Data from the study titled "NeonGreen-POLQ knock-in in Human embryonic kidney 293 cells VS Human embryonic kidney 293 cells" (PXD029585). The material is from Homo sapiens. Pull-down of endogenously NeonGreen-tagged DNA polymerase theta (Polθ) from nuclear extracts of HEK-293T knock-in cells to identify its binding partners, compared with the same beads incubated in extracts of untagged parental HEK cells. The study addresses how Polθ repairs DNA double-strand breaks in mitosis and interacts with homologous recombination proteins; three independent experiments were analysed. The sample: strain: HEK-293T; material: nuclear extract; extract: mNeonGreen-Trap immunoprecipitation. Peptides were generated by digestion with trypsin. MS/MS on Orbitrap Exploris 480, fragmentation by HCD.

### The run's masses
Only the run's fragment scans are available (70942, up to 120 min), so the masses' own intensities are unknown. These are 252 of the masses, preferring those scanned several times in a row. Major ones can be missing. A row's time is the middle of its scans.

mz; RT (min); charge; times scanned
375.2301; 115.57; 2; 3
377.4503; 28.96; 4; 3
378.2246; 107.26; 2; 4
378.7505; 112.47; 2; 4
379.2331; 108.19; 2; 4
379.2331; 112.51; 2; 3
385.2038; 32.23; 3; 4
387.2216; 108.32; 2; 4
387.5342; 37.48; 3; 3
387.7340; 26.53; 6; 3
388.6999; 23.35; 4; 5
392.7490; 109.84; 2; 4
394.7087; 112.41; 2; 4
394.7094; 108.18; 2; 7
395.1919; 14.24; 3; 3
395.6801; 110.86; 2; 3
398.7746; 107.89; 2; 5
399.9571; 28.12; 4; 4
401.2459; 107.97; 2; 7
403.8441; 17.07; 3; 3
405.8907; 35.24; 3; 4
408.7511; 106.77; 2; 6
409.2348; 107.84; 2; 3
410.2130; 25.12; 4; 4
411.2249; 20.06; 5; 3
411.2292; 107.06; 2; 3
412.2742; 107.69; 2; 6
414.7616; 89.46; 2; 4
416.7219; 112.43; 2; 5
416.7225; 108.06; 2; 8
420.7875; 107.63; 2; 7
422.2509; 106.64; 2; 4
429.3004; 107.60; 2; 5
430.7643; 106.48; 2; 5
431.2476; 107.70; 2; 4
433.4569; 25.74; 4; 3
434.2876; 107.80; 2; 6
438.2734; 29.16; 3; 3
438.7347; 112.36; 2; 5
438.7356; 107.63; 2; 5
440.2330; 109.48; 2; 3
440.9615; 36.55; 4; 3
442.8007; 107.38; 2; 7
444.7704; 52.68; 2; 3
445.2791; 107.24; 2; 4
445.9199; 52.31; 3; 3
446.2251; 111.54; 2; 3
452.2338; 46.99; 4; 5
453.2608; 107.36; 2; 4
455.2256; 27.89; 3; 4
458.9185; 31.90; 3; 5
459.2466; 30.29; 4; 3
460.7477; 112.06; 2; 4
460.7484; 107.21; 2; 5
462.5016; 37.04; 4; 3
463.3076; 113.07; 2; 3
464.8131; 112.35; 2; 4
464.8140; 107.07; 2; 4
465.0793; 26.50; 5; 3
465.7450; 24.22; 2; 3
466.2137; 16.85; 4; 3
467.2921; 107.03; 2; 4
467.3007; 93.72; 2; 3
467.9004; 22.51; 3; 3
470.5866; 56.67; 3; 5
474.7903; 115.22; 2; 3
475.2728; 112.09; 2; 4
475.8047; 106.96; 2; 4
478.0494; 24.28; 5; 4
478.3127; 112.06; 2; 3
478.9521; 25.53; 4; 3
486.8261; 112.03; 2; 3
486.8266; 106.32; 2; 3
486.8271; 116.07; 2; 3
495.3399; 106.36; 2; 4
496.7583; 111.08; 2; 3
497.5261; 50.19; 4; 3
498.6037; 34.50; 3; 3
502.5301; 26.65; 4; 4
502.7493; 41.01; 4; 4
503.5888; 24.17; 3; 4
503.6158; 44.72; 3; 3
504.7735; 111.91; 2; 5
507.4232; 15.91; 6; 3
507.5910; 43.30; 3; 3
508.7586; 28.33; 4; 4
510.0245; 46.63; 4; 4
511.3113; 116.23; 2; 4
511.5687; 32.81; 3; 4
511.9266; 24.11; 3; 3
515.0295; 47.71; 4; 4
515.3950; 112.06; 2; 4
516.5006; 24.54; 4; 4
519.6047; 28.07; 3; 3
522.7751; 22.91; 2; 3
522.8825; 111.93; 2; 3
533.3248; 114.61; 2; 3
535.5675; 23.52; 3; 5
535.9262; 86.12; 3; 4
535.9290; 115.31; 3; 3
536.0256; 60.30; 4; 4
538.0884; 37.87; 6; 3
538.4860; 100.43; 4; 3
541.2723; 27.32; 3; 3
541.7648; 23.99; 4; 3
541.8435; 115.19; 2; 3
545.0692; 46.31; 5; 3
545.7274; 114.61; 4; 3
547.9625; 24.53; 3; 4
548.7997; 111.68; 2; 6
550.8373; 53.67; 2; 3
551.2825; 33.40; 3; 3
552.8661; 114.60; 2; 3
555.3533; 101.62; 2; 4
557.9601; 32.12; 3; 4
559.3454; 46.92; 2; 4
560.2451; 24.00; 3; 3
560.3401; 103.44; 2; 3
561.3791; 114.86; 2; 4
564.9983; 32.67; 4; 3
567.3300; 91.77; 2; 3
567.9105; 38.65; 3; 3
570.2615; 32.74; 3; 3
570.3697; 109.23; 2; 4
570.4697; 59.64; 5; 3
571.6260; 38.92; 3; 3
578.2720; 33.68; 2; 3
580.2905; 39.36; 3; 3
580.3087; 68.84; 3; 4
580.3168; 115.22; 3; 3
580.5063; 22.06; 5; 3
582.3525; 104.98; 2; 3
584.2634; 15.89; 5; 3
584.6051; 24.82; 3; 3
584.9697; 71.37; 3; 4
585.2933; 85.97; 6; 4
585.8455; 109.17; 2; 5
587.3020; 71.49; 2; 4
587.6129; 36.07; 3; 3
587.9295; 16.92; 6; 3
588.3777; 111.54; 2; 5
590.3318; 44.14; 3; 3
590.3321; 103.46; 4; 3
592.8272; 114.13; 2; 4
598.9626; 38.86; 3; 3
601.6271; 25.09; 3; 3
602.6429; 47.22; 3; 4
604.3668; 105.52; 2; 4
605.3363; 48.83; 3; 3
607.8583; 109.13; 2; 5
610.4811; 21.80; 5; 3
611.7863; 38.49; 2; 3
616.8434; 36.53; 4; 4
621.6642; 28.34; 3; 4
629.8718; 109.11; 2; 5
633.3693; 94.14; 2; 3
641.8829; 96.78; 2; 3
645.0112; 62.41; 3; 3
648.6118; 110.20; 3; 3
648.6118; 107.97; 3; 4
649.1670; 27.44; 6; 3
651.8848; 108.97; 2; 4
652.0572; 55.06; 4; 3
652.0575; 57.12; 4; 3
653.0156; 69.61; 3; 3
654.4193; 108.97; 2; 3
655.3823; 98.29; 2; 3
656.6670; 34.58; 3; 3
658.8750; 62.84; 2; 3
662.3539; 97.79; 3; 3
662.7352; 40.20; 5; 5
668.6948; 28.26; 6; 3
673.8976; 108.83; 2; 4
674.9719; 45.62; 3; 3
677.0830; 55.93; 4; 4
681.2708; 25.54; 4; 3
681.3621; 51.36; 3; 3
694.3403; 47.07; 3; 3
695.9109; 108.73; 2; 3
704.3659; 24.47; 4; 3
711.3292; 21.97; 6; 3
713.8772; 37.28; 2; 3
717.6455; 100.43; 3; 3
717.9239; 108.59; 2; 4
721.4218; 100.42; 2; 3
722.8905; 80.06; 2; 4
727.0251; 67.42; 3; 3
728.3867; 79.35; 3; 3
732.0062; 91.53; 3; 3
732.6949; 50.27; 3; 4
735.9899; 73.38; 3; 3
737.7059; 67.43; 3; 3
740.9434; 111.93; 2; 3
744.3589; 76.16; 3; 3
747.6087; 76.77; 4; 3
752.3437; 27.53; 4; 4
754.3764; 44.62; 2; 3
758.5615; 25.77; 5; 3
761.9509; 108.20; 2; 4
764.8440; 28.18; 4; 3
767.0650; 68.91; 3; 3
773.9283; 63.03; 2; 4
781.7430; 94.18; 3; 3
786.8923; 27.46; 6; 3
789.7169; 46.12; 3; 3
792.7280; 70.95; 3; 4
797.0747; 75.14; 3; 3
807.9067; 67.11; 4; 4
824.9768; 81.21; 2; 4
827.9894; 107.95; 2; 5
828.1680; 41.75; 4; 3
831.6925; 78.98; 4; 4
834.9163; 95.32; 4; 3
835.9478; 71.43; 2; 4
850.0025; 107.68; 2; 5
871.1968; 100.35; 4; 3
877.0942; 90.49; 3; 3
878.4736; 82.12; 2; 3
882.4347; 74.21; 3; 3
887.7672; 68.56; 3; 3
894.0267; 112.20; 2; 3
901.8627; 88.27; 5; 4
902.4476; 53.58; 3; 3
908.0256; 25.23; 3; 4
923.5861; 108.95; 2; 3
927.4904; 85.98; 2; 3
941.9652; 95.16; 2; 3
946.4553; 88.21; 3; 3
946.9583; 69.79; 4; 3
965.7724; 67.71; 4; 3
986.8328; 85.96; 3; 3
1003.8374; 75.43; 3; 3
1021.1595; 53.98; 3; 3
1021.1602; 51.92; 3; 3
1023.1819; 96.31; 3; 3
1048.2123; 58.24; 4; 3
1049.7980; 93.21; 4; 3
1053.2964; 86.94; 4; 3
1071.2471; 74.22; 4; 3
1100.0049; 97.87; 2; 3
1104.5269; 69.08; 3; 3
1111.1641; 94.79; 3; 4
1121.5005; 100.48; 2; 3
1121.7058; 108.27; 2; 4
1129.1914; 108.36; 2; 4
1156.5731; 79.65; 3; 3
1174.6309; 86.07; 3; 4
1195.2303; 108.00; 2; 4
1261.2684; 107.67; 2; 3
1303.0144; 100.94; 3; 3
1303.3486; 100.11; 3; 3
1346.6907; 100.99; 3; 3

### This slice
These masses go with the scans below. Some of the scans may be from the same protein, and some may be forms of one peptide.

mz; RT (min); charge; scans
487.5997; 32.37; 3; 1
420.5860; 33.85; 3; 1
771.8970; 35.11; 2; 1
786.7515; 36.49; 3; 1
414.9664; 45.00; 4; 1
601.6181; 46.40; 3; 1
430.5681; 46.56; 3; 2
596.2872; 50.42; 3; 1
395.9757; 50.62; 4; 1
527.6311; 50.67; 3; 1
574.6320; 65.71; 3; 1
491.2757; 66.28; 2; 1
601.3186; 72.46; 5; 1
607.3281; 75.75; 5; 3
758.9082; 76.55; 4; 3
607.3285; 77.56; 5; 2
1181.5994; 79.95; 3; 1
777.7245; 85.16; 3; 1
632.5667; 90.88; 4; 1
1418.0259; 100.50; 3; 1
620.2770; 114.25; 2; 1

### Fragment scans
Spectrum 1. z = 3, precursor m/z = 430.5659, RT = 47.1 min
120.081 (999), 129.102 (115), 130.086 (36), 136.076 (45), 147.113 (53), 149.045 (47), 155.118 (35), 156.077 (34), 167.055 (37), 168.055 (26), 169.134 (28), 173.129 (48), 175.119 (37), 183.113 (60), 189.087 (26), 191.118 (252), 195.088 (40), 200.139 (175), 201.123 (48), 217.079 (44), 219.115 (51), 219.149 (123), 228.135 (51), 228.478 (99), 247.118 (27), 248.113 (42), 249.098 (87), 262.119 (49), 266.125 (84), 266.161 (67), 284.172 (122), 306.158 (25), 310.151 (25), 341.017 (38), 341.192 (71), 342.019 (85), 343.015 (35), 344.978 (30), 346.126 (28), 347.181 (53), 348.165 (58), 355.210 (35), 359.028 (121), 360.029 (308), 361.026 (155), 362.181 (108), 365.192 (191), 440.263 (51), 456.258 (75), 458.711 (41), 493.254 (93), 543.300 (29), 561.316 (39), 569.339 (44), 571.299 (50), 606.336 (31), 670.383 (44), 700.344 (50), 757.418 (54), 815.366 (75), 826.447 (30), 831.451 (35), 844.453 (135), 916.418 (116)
Marked peaks: 120.08 (Imm-F); 129.10 (y1-H2O); 130.09 (y1-NH3); 147.11 (y1); 191.12 (a2); 219.12 (b2); 266.16 (y2-H2O); 284.17 (y2); 310.15 (internal TAH); 355.21 (y3); 456.26 (y4); 569.34 (y5); 670.38 (y6); 757.42 (y7); 826.45 (y8-H2O); 844.45 (y8)
Rank 1: AFNLSSTLTAHK [very high]

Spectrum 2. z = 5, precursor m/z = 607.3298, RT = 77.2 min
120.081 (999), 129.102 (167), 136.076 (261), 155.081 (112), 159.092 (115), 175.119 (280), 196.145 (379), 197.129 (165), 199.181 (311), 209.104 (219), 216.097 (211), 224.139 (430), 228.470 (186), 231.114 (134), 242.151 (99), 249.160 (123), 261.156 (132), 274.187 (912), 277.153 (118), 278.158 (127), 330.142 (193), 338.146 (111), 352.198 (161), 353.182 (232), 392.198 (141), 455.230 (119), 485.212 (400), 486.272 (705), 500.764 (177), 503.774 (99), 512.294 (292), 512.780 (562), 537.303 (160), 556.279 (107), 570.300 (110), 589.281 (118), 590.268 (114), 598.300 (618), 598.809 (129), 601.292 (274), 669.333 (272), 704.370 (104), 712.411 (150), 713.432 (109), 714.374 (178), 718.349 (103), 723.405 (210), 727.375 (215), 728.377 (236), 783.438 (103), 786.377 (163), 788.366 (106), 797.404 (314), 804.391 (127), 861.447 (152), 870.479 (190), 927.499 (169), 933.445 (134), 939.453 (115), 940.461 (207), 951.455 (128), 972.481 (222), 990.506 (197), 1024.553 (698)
Marked peaks: 120.08 (Imm-F); 175.12 (y1); 199.18 (a2); 1024.55 (b9)
Rank 1: IIFFLVCSTLTHVAFSGIFNKRDFTR [low]
Looks chimeric with: ELEREFFFSVYINK (3+), giving 261.16 (y2); 537.30 (y4); 723.41 (y6); 804.39 (b6); 951.46 (b7)

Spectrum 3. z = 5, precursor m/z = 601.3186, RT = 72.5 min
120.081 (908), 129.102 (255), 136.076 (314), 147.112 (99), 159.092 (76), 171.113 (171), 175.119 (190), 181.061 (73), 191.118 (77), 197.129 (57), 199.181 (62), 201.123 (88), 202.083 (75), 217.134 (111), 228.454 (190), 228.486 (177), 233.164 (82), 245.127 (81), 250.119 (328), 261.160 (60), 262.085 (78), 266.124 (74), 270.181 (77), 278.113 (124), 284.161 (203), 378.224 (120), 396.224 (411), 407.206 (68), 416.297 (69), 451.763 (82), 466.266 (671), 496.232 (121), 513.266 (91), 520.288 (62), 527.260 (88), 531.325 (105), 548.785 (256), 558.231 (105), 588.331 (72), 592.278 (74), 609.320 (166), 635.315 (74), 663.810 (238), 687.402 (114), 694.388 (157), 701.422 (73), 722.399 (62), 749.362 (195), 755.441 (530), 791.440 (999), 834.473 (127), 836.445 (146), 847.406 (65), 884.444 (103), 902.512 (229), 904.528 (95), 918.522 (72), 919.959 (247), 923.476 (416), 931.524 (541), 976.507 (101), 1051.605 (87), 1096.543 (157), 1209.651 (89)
Marked peaks: 120.08 (Imm-F); 136.08 (Imm-Y); 175.12 (y1); 262.09 (b2); 396.22 (y6(2+)); 416.30 (y3); 531.33 (y4); 694.39 (y5); 791.44 (y6); 884.44 (b16(2+)); 904.53 (y7); 919.96 (b17(2+)); 976.51 (b18(2+)); 1051.61 (y8)
Rank 1: NM[Oxidation]GKPAQPALSREELEALFLPYDLKR [high]

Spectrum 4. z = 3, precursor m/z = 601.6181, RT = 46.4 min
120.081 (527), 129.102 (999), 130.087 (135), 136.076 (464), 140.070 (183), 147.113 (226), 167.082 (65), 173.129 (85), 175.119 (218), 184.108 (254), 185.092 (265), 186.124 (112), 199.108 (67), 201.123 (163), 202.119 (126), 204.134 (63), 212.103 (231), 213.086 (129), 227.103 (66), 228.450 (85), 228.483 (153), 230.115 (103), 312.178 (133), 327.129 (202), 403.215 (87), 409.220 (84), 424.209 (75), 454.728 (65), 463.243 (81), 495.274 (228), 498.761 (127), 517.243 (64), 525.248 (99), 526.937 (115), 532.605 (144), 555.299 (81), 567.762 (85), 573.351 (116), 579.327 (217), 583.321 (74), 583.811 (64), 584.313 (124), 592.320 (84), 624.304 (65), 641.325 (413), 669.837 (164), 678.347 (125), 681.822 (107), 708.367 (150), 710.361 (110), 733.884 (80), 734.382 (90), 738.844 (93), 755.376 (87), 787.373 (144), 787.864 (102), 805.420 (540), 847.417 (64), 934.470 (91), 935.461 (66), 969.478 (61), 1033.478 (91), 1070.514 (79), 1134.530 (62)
Marked peaks: 129.10 (y1-H2O); 130.09 (y1-NH3); 147.11 (y1); 202.12 (a2); 212.10 (b2-H2O); 213.09 (b2-NH3); 230.12 (b2); 424.21 (y7(2+)); 517.24 (y9(2+)); 525.25 (y14(3+)); 567.76 (y10(2+)); 624.30 (y11(2+)); 681.82 (y12(2+)); 710.36 (y6); 738.84 (y13(2+)); 755.38 (y14-CH4SO(2+)); 787.37 (y14(2+)); 847.42 (y7); 969.48 (y9-CH4SO); 1033.48 (y9); 1134.53 (y10)
Rank 1: QTPNDLTGEHSCIM[Oxidation]LK [very high]

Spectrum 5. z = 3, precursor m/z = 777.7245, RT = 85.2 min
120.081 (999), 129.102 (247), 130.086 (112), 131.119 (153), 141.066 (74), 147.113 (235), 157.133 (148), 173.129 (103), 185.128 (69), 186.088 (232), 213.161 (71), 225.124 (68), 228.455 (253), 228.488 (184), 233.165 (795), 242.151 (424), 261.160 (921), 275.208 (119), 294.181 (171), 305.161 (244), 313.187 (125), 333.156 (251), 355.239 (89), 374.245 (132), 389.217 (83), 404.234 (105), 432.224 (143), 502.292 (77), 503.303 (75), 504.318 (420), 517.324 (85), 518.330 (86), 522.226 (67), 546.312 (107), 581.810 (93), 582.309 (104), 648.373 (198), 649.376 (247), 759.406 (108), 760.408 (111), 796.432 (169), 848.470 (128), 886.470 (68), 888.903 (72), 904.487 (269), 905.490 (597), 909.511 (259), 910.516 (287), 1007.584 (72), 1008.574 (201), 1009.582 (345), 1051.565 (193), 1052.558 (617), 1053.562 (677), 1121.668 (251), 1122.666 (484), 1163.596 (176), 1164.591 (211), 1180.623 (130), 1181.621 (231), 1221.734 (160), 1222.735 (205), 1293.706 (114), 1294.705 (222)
Marked peaks: 120.08 (Imm-F); 129.10 (y1-H2O); 130.09 (y1-NH3); 147.11 (y1); 157.13 (a2); 185.13 (b2); 313.19 (b3)
Rank 1: ALQLLQMYYEGRFPCLEEK [low]

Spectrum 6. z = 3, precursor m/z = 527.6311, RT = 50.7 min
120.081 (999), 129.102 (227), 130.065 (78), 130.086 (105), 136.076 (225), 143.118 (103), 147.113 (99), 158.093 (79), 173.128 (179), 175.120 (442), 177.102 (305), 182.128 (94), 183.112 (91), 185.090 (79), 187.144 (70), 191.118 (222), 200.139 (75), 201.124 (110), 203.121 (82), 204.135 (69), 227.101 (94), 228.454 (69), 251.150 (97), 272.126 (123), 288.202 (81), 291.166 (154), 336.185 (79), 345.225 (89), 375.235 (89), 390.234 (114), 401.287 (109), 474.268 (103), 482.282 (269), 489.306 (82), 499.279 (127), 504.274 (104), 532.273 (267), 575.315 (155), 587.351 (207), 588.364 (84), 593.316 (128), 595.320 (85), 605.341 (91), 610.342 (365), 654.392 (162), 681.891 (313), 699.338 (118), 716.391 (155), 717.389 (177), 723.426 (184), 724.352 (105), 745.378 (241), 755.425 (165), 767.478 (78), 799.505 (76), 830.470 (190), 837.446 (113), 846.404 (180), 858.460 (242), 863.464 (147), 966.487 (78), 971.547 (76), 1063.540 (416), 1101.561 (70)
Marked peaks: 120.08 (Imm-F); 158.09 (y1-NH3); 175.12 (y1); 191.12 (a2); 288.20 (y2); 482.28 (y4); 593.32 (y5-NH3); 610.34 (y5); 681.89 (y11(2+)); 723.43 (y6); 745.38 (b6); 755.43 (y12(2+)); 830.47 (a7); 858.46 (b7); 971.55 (b8)
Rank 1: AFSRPWLLQGHIR [very high]
Looks chimeric with: QVHLTHFELEGLR (3+), giving 345.23 (y3); 474.27 (y4); 587.35 (y5); 716.39 (y6); 863.46 (y7); 1101.56 (y9)

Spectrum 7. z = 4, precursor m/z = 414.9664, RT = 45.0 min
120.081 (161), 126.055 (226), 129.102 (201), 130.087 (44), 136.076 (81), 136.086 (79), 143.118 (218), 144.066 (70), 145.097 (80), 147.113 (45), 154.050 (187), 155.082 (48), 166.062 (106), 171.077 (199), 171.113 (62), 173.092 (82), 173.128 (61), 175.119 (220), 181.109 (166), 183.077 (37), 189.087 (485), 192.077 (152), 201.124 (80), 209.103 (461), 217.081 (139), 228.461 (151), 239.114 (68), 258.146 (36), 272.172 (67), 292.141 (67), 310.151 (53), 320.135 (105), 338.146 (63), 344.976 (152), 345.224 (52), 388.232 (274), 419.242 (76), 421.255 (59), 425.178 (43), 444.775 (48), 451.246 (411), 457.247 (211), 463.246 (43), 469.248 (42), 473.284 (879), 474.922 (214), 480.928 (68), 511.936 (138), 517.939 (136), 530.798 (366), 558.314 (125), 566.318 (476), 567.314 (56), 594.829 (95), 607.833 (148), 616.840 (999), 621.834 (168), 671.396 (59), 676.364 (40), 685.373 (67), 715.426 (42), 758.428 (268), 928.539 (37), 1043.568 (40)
Marked peaks: 120.08 (Imm-F); 143.12 (internal GI-CO); 145.10 (internal TA-CO); 155.08 (internal TA-H2O); 171.11 (internal GI); 173.09 (internal TA); 173.13 (internal IS-CO); 175.12 (y1); 181.11 (internal AH-CO); 189.09 (a2); 201.12 (internal IS); 209.10 (internal AH); 217.08 (b2); 239.11 (internal HT); 258.15 (internal GIS); 272.17 (y2); 292.14 (internal AHT-H2O); 310.15 (internal AHT); 320.14 (internal EAH-H2O); 338.15 (internal EAH); 388.23 (y6(2+)); 419.24 (y3); 425.18 (b4); 444.78 (y7(2+)); 457.25 (y12(3+)); 473.28 (y8(2+)); 480.93 (y13(3+)); 530.80 (y9(2+)); 558.31 (y4-NH3); 566.32 (y10(2+)); 607.83 (y11-H2O(2+)); 616.84 (y11(2+)); 671.40 (y5-NH3); 676.36 (y12-H2O(2+)); 685.37 (y12(2+)); 758.43 (y6-NH3); 928.54 (y8-NH3); 1043.57 (y9-NH3)
Rank 1: SEAHTADGISIRFPR [very high]

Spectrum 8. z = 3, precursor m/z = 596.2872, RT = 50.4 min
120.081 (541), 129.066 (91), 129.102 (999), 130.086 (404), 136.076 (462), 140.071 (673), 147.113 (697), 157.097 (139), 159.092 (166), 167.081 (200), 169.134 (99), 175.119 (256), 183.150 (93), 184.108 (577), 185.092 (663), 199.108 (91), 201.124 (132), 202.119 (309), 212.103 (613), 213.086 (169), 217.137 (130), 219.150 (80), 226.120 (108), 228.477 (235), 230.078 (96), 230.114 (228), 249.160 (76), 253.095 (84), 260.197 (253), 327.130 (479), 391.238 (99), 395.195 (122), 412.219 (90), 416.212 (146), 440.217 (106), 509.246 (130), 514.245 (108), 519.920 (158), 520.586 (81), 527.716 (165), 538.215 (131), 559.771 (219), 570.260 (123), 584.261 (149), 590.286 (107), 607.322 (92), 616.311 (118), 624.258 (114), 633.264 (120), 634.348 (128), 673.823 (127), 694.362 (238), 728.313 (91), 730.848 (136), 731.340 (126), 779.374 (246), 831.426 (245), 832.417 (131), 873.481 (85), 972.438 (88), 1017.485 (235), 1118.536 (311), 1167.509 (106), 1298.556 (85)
Compared with scan 4, this peptide measures about 15.99 Da lighter. Recurring here: scan 4's b2 and y1. Moved by the same mass, divided by the ion's charge: that scan's y6 to 694.36, y7 to 831.43, y7(2+) to 416.21, y9 to 1017.49, y9(2+) to 509.25.
Marked peaks: 129.10 (y1-H2O); 130.09 (y1-NH3); 147.11 (y1); 202.12 (a2); 212.10 (b2-H2O); 213.09 (b2-NH3); 230.11 (b2); 260.20 (y2); 327.13 (internal PND); 391.24 (y3); 416.21 (y7(2+)); 440.22 (internal PNDL); 509.25 (y9(2+)); 519.92 (y14(3+)); 559.77 (y10(2+)); 590.29 (precursor-H2O(3+)); 616.31 (y11(2+)); 633.26 (b12-H2O(2+)); 673.82 (y12(2+)); 694.36 (y6); 730.85 (y13(2+)); 779.37 (y14(2+)); 831.43 (y7); 1017.49 (y9); 1118.54 (y10)
Rank 1: QTPNDLTGEHSCIMLK [very high]

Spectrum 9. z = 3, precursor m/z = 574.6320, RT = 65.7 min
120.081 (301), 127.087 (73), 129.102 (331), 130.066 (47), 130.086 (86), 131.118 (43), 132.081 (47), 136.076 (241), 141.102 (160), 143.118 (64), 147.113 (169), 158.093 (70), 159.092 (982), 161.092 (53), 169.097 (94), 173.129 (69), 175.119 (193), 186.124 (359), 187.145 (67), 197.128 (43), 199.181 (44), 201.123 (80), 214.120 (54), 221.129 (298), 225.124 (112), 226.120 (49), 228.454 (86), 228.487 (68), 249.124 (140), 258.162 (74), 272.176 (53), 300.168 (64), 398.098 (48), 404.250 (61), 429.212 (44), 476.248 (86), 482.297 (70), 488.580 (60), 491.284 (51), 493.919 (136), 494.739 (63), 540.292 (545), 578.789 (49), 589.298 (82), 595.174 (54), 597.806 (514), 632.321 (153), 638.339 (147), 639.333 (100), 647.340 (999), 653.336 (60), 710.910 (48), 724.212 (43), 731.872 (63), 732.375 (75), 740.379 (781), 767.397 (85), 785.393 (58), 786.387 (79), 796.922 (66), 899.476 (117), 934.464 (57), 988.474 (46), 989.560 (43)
Marked peaks: 136.08 (Imm-Y); 158.09 (y1-NH3); 159.09 (Imm-W); 173.13 (internal SL-CO); 175.12 (y1); 201.12 (internal SL); 225.12 (b2-H2O); 272.18 (internal LW-CO); 300.17 (internal LW); 429.21 (b3); 476.25 (y8(2+)); 493.92 (y12(3+)); 540.29 (y9(2+)); 589.30 (y10-NH3(2+)); 597.81 (y10(2+)); 632.32 (y6); 638.34 (y11-H2O(2+)); 647.34 (y11(2+)); 731.87 (y12-NH3(2+)); 732.38 (y12-NH3(2+)+i); 740.38 (y12(2+)); 796.92 (y13(2+)); 934.46 (b7)
Rank 1: [Acetyl]-SLWVDKYRPCSLGR [very high]

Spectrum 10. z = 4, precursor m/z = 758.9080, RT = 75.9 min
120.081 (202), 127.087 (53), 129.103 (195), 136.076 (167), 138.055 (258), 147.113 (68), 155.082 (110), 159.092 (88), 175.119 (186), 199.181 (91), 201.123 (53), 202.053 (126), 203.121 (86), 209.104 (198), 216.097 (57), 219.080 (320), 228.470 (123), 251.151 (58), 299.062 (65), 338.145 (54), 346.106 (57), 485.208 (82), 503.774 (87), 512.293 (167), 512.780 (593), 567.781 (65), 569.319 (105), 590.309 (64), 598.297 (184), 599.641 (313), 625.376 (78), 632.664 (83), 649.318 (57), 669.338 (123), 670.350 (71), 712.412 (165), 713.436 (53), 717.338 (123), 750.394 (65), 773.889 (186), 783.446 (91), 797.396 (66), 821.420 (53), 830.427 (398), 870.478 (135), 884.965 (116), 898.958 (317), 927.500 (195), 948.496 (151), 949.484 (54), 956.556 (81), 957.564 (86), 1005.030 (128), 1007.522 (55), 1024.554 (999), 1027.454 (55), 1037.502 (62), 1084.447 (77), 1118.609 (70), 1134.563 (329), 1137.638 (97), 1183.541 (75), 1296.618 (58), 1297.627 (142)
Marked peaks: 120.08 (Imm-F); 175.12 (y1); 199.18 (a2); 590.31 (y9-NH3(2+)); 632.66 (y16(3+)); 948.50 (y16(2+)); 1005.03 (y17(2+)); 1024.55 (b9); 1137.64 (b10)
Rank 1: IIFFLVCSTLTHVAFSGIFNKRDFTR [low]

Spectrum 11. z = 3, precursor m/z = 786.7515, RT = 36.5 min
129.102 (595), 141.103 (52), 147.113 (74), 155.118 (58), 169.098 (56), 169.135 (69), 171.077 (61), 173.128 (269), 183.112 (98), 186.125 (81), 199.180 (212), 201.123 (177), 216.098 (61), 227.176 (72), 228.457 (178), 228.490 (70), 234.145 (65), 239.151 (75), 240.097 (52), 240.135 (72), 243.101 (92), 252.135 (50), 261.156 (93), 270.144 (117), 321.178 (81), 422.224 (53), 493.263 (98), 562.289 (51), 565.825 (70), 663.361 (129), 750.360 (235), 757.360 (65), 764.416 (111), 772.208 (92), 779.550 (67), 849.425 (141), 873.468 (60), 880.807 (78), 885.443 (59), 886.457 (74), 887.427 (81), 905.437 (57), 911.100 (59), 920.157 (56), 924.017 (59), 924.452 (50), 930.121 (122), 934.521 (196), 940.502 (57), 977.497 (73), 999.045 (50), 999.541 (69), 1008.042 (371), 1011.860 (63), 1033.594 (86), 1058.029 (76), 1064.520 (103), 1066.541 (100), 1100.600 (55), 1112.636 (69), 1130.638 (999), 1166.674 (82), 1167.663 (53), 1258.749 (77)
Marked peaks: 129.10 (y1-H2O); 147.11 (y1); 199.18 (a2); 227.18 (b2); 261.16 (y2); 562.29 (y5); 750.36 (y7); 849.43 (y8); 940.50 (b17-H2O(2+)); 977.50 (y9); 1058.03 (y19-NH3(2+)); 1064.52 (y10); 1066.54 (y19(2+)); 1166.67 (b10)
Rank 1: LIQQLRQQSAQSQVSTTAENK [high]
Looks chimeric with: LSSTTQNNTGKPATSSANQKPVGLTGLATSSK (4+), giving 201.12 (b2); 234.15 (y2); 321.18 (y3); 422.22 (y4); 493.26 (y5); 764.42 (y8); 934.52 (y10); 1033.59 (y11); 1130.64 (y12)

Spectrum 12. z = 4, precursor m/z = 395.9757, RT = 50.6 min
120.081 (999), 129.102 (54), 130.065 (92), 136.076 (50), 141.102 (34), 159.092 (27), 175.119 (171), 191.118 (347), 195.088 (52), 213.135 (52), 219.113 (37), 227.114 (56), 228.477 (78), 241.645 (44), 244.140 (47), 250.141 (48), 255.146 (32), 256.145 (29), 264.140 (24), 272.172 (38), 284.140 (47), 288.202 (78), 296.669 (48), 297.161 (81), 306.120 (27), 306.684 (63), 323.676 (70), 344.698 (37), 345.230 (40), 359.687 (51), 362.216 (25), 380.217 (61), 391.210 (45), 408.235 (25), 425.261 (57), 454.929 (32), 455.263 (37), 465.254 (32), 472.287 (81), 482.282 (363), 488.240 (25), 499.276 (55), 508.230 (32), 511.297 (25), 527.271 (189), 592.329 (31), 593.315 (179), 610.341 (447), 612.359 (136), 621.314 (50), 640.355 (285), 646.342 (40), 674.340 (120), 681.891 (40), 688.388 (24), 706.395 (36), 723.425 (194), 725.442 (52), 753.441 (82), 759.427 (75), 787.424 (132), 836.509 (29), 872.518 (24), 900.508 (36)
Same neutral mass as scan 6, at another charge and at about the same time. The peaks in common include scan 6's y1, y2, y4, y5, y6 and y11(2+).
Marked peaks: 120.08 (Imm-F); 159.09 (Imm-W); 175.12 (y1); 191.12 (a2); 195.09 (internal GH); 213.14 (y3(2+)); 219.11 (b2); 241.65 (y4(2+)); 244.14 (internal SR); 256.15 (internal PW-CO); 284.14 (internal PW); 288.20 (y2); 297.16 (y5-NH3(2+)); 362.22 (y6(2+)); 391.21 (internal FSR); 408.24 (y3-NH3); 425.26 (y3); 454.93 (y11(3+)); 455.26 (y11(3+)+i); 465.25 (y4-NH3); 482.28 (y4); 527.27 (internal SRPW); 593.32 (y5-NH3); 610.34 (y5); 681.89 (y11(2+)); 706.40 (y6-NH3); 723.43 (y6); 836.51 (y7)
Rank 1: AFSRPWLLQGHIR [very high]

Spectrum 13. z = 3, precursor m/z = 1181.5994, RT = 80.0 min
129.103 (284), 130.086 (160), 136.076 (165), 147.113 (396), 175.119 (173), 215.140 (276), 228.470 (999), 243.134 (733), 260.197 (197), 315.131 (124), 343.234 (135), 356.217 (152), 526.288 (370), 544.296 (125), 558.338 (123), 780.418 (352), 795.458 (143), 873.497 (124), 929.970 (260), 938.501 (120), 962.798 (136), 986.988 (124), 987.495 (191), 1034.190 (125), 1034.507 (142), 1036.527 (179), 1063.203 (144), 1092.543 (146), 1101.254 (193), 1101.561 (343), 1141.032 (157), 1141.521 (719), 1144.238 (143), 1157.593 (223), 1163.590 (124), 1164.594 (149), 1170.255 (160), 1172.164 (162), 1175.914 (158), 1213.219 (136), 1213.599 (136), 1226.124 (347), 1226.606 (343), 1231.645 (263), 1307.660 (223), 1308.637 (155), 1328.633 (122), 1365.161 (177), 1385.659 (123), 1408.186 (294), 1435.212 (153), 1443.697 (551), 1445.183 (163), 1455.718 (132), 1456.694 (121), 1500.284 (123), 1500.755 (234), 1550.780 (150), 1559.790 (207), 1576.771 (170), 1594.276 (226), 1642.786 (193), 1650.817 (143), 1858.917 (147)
Marked peaks: 129.10 (y1-H2O); 130.09 (y1-NH3); 136.08 (Imm-Y); 147.11 (y1); 215.14 (a2); 243.13 (b2); 260.20 (y2); 356.22 (b3); 526.29 (b5-H2O); 544.30 (b5); 558.34 (y9(2+)); 780.42 (y14(2+)); 929.97 (y17(2+)); 986.99 (y18(2+)); 987.50 (y18(2+)+i); 1036.53 (y19(2+)); 1092.54 (b10); 1157.59 (y21(2+)); 1175.91 (precursor-NH3(3+)); 1226.12 (y22(2+)); 1307.66 (y23(2+)); 1408.19 (y25(2+)); 1435.21 (y26-NH3(2+)); 1443.70 (y26(2+)); 1550.78 (y28(2+)); 1576.77 (b29(2+)); 1594.28 (y29(2+)); 1650.82 (y30(2+)); 1858.92 (y17)
Rank 1: IEISTIASNYHLEVNPSDAGNSDRVVIQEMLK [very high]

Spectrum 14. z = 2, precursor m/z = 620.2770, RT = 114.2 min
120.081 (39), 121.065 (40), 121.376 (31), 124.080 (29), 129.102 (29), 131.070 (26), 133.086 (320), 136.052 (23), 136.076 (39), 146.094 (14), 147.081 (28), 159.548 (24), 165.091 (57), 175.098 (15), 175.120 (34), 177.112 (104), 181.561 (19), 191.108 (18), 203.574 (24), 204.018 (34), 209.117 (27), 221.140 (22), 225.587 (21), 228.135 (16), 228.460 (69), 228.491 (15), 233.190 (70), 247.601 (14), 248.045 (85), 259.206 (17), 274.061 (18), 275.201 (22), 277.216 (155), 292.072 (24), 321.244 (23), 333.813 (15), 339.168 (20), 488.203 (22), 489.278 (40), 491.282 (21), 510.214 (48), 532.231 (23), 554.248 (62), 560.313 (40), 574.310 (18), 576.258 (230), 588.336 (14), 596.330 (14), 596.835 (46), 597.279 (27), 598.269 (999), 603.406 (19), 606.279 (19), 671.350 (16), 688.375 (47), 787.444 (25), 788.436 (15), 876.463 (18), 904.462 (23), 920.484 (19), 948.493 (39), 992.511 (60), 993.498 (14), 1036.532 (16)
Marked peaks: no ion series assigned
Rank 1: unassigned

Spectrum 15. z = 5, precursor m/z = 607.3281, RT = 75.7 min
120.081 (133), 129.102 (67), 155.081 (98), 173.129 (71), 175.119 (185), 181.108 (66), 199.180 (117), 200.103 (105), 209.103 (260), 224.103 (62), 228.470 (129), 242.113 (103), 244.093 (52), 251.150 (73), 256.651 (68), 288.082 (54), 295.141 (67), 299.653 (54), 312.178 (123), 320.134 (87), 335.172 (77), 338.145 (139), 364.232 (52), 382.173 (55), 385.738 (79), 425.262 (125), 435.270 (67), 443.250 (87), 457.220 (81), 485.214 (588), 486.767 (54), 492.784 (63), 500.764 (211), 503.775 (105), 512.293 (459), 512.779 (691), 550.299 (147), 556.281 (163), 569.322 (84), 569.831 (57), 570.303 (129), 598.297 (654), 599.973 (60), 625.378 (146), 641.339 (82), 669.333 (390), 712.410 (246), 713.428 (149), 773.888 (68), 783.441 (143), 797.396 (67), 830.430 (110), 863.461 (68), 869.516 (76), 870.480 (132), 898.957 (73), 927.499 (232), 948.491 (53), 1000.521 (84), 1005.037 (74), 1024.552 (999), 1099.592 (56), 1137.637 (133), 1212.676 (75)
Marked peaks: 120.08 (Imm-F); 175.12 (y1); 199.18 (a2); 948.49 (y16(2+)); 1005.04 (y17(2+)); 1024.55 (b9); 1137.64 (b10)
Rank 1: IIFFLVCSTLTHVAFSGIFNKRDFTR [low]

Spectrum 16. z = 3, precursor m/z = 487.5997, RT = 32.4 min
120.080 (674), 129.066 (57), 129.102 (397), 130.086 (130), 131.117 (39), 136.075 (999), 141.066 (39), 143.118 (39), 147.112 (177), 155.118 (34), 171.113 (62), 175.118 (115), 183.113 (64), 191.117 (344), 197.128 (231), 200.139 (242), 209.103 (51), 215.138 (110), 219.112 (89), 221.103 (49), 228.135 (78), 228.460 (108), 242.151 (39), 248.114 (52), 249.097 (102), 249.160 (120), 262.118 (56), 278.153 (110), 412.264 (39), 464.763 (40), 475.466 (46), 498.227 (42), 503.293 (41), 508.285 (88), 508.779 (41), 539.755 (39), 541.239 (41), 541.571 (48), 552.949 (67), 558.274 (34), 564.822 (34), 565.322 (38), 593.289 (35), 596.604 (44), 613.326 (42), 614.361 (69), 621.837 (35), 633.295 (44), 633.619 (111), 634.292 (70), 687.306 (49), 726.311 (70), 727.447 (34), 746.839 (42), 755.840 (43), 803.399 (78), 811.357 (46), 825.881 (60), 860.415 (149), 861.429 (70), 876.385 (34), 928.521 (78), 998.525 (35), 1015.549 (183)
Marked peaks: 120.08 (Imm-F); 129.10 (y1-H2O); 130.09 (y1-NH3); 147.11 (y1); 191.12 (a2); 219.11 (b2); 412.26 (y3); 464.76 (y8(2+)); 508.29 (y9(2+)); 564.82 (y10(2+)); 565.32 (y10(2+)+i); 613.33 (y11-NH3(2+)); 614.36 (y5); 621.84 (y11(2+)); 727.45 (y6); 928.52 (y8); 998.53 (y9-NH3); 1015.55 (y9)
Rank 1: AFNLSSNLTTHKK [very high]

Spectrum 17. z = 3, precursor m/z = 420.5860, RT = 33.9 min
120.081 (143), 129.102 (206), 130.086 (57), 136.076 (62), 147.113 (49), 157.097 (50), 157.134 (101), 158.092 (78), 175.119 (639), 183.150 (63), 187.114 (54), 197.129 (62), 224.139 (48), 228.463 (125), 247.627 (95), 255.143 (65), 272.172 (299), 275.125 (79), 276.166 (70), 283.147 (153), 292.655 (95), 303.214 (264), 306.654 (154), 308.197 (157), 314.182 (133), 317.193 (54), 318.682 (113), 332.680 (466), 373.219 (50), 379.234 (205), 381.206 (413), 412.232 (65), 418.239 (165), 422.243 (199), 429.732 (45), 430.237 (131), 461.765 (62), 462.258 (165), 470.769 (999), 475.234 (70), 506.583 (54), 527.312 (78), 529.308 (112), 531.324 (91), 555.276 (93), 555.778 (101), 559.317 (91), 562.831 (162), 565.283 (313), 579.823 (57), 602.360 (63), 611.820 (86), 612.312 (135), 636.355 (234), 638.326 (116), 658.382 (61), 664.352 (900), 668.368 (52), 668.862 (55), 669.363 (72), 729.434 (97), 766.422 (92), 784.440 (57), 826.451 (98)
Marked peaks: 158.09 (y1-NH3); 175.12 (y1); 197.13 (b2-H2O); 317.19 (y3); 418.24 (y4); 531.32 (y5); 559.32 (b5); 602.36 (y6); 658.38 (b6); 729.43 (b7)
Rank 1: TLRSTVALTAAR [high]

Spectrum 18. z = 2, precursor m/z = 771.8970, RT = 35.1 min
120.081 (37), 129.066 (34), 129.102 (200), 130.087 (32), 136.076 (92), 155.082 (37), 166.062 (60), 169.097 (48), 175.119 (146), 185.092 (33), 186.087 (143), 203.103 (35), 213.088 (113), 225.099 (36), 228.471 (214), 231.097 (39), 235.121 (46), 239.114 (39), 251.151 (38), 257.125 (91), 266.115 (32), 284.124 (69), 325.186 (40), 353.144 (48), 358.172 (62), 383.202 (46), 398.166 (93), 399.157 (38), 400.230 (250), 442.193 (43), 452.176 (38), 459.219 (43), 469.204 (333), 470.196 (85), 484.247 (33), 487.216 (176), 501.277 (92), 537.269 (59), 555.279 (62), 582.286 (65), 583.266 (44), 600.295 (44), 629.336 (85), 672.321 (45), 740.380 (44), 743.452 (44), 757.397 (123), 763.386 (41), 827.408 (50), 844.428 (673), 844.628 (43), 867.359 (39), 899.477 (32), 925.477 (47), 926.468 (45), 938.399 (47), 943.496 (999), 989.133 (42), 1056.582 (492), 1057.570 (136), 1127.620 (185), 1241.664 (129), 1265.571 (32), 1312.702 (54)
Marked peaks: 175.12 (y1); 186.09 (internal AN); 203.10 (a2); 213.09 (b2-H2O); 231.10 (b2); 257.13 (internal QQ); 284.12 (b3-H2O); 358.17 (internal QQT); 383.20 (y3-NH3); 398.17 (b4-H2O); 400.23 (y3); 459.22 (a5); 469.20 (b5-H2O); 484.25 (y4-NH3); 487.22 (b5); 501.28 (y4); 582.29 (b6-H2O); 583.27 (b6-NH3); 600.30 (b6); 629.34 (y5); 757.40 (y6); 763.39 (precursor-NH3(2+)); 827.41 (y7-NH3); 844.43 (y7); 925.48 (y8-H2O); 926.47 (y8-NH3); 943.50 (y8); 1056.58 (y9); 1127.62 (y10); 1241.66 (y11); 1312.70 (y12)
Rank 1: ETANAIVSQQTPQR [very high]

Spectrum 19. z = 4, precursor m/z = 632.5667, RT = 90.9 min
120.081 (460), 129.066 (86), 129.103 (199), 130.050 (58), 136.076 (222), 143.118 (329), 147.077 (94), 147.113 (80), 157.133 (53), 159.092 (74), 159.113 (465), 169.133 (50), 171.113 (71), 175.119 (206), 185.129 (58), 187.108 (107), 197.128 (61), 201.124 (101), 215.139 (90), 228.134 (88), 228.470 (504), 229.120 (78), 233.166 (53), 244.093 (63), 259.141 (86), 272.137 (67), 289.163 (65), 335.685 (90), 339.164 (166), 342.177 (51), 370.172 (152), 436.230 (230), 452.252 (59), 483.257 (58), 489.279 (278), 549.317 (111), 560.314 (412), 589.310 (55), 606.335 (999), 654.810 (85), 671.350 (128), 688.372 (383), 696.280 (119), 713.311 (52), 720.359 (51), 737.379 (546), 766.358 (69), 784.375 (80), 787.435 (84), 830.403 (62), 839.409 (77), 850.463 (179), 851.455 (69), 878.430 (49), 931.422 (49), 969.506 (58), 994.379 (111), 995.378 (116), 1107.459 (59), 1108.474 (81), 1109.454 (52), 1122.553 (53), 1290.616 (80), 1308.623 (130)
Marked peaks: 120.08 (Imm-F); 143.12 (internal GL-CO); 159.11 (a2); 171.11 (internal GL); 175.12 (y1); 187.11 (b2); 272.14 (y2-NH3); 289.16 (y2); 370.17 (internal PSGQ); 436.23 (y3); 483.26 (internal PSGQL); 549.32 (y4); 589.31 (y5-NH3); 606.34 (y5); 654.81 (b11(2+)); 696.28 (b6); 720.36 (y6-NH3); 737.38 (y6); 766.36 (b14-H2O(2+)); 830.40 (b15-H2O(2+)); 839.41 (b15(2+)); 850.46 (y7); 1290.62 (b11-H2O); 1308.62 (b11)
Rank 1: SVDQLEKEIELPSGQLMGLFNR plus an aluminium ion in place of three protons (+23.958 Da), site not determined [high]

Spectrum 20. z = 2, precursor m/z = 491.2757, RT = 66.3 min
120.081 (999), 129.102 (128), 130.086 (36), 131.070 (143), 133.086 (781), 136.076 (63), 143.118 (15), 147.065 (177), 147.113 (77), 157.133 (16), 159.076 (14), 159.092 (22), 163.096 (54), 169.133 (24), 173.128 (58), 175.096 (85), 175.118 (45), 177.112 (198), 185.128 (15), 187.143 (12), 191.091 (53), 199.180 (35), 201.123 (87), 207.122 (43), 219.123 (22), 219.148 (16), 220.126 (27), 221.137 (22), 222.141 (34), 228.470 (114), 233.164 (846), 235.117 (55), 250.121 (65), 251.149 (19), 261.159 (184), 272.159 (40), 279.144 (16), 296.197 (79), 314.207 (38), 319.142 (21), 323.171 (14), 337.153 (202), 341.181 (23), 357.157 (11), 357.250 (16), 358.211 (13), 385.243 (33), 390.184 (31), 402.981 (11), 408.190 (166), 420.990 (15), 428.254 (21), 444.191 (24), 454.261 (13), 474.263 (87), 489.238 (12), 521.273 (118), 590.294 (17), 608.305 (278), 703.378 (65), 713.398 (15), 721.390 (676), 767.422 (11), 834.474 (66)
Marked peaks: 120.08 (Imm-F); 129.10 (y1-H2O); 130.09 (y1-NH3); 147.11 (y1); 157.13 (internal LA-CO); 159.08 (internal AS); 173.13 (internal LS-CO); 185.13 (internal LA); 201.12 (internal LS); 233.16 (a2); 250.12 (y2); 261.16 (b2); 272.16 (internal SLA); 296.20 (internal ILS-H2O); 314.21 (internal ILS); 319.14 (y3-H2O); 337.15 (y3); 385.24 (internal LSLA); 390.18 (y4-H2O); 408.19 (y4); 521.27 (y5); 590.29 (y6-H2O); 608.31 (y6); 703.38 (y7-H2O); 721.39 (y7); 834.47 (y8)
Rank 1: FILSLASCK [very high]

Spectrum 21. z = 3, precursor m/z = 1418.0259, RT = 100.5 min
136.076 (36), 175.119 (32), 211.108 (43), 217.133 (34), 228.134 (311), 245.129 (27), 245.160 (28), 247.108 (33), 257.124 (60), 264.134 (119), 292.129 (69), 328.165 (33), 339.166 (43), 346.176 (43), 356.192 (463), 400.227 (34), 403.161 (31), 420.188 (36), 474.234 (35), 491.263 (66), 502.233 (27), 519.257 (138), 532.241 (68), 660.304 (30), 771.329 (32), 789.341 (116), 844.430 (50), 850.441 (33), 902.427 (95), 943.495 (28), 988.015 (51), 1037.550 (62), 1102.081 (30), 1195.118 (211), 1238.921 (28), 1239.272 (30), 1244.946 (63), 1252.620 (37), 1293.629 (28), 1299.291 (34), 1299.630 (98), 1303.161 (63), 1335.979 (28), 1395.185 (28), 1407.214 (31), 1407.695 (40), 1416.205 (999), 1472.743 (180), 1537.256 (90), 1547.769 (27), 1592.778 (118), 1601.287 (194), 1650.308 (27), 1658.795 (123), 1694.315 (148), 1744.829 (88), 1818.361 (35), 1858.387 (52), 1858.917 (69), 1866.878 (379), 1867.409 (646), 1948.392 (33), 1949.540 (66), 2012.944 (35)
Marked peaks: 136.08 (Imm-Y); 175.12 (y1); 211.11 (b2-NH3); 217.13 (internal PF-CO); 228.13 (b2); 245.13 (internal PF); 257.12 (internal QQ); 264.13 (internal QY-CO); 292.13 (internal QY); 328.17 (internal PFT-H2O); 339.17 (b3-NH3); 346.18 (internal PFT); 356.19 (b3); 400.23 (y3); 403.16 (internal TDW); 420.19 (internal QQY); 491.26 (a4); 502.23 (b4-NH3); 519.26 (b4); 532.24 (internal PFTAD); 844.43 (y7); 943.50 (y8); 988.02 (y17(2+)); 1037.55 (y18(2+)); 1102.08 (y19(2+)); 1195.12 (y20(2+)); 1252.62 (y21(2+)); 1299.29 (y33(3+)); 1299.63 (y33(3+)+i); 1303.16 (y22(2+)); 1407.21 (y24-H2O(2+)); 1407.70 (y24-NH3(2+)); 1416.21 (y24(2+)); 1472.74 (y25(2+)); 1537.26 (y26(2+)); 1592.78 (y27-NH3(2+)); 1601.29 (y27(2+)); 1650.31 (y28-NH3(2+)); 1658.80 (y28(2+)); 1694.32 (y29(2+)); 1744.83 (y30(2+)); 1818.36 (y31(2+)); 1858.39 (y32-NH3(2+)); 1866.88 (y32(2+)); 1867.41 (b32-NH3(2+))
Rank 1: VQQYPFTADQEIPETDWEVYLRETANAIVSQQTPQR via the M+1 peak [very high]

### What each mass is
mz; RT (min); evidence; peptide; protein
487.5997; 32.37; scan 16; AFNLSSNLTTHKK; ZNF107
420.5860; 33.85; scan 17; TLRSTVALTAAR; NAT10
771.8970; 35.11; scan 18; ETANAIVSQQTPQR; RFC3
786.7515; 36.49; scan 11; LIQQLRQQSAQSQVSTTAENK; NAT10
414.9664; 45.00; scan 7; SEAHTADGISIRFPR; LIG3
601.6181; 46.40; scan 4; QTPNDLTGEHSCIM[Oxidation]LK; NAT10
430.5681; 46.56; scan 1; AFNLSSTLTAHK; ZNF107
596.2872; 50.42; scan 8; QTPNDLTGEHSCIMLK; NAT10
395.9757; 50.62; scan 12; AFSRPWLLQGHIR; SNAI2
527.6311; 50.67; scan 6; AFSRPWLLQGHIR; SNAI2
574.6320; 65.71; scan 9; [Acetyl]-SLWVDKYRPCSLGR; RFC3
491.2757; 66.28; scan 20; FILSLASCK; NAT10
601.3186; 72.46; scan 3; NM[Oxidation]GKPAQPALSREELEALFLPYDLKR; NAT10
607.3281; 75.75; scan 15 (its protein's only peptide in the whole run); IIFFLVCSTLTHVAFSGIFNKRDFTR (uncertain); SPINK13, if the peptide is right (rests on one peptide)
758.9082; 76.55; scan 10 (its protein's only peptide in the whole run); IIFFLVCSTLTHVAFSGIFNKRDFTR (uncertain); SPINK13, if the peptide is right (rests on one peptide)
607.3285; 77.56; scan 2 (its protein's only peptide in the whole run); IIFFLVCSTLTHVAFSGIFNKRDFTR (uncertain); SPINK13, if the peptide is right (rests on one peptide)
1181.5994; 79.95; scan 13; IEISTIASNYHLEVNPSDAGNSDRVVIQEMLK; RFC3
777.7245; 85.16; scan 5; ALQLLQMYYEGRFPCLEEK (uncertain); NAT10, if the peptide is right
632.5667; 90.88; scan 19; SVDQLEKEIELPSGQLMGLFNR + an aluminium ion in place of three protons (+23.958 Da) (site open); NAT10
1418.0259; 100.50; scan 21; VQQYPFTADQEIPETDWEVYLRETANAIVSQQTPQR via the M+1 peak; RFC3
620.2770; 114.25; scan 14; unknown; -

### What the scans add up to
- Scans 1 and 16: 2 peptides of Zinc finger protein 107 (ZNF107, Q9UII5). These scans cover residues 672-683 and 756-768 of its 783 residues.
- Scans 3, 4, 8, 11, 17, 19 and 20: 6 peptides of RNA cytidine acetyltransferase (NAT10, Q9H0A0). These scans cover residues 187-195, 275-286, 427-447, 735-750, 799-824 and 876-897 of its 1025 residues. Scan 5 may belong here too.
- Scans 9, 13, 18 and 21: 4 peptides of Replication factor C subunit 3 (RFC3, P40938). These scans cover residues 2-15, 82-113 and 235-270 of its 356 residues.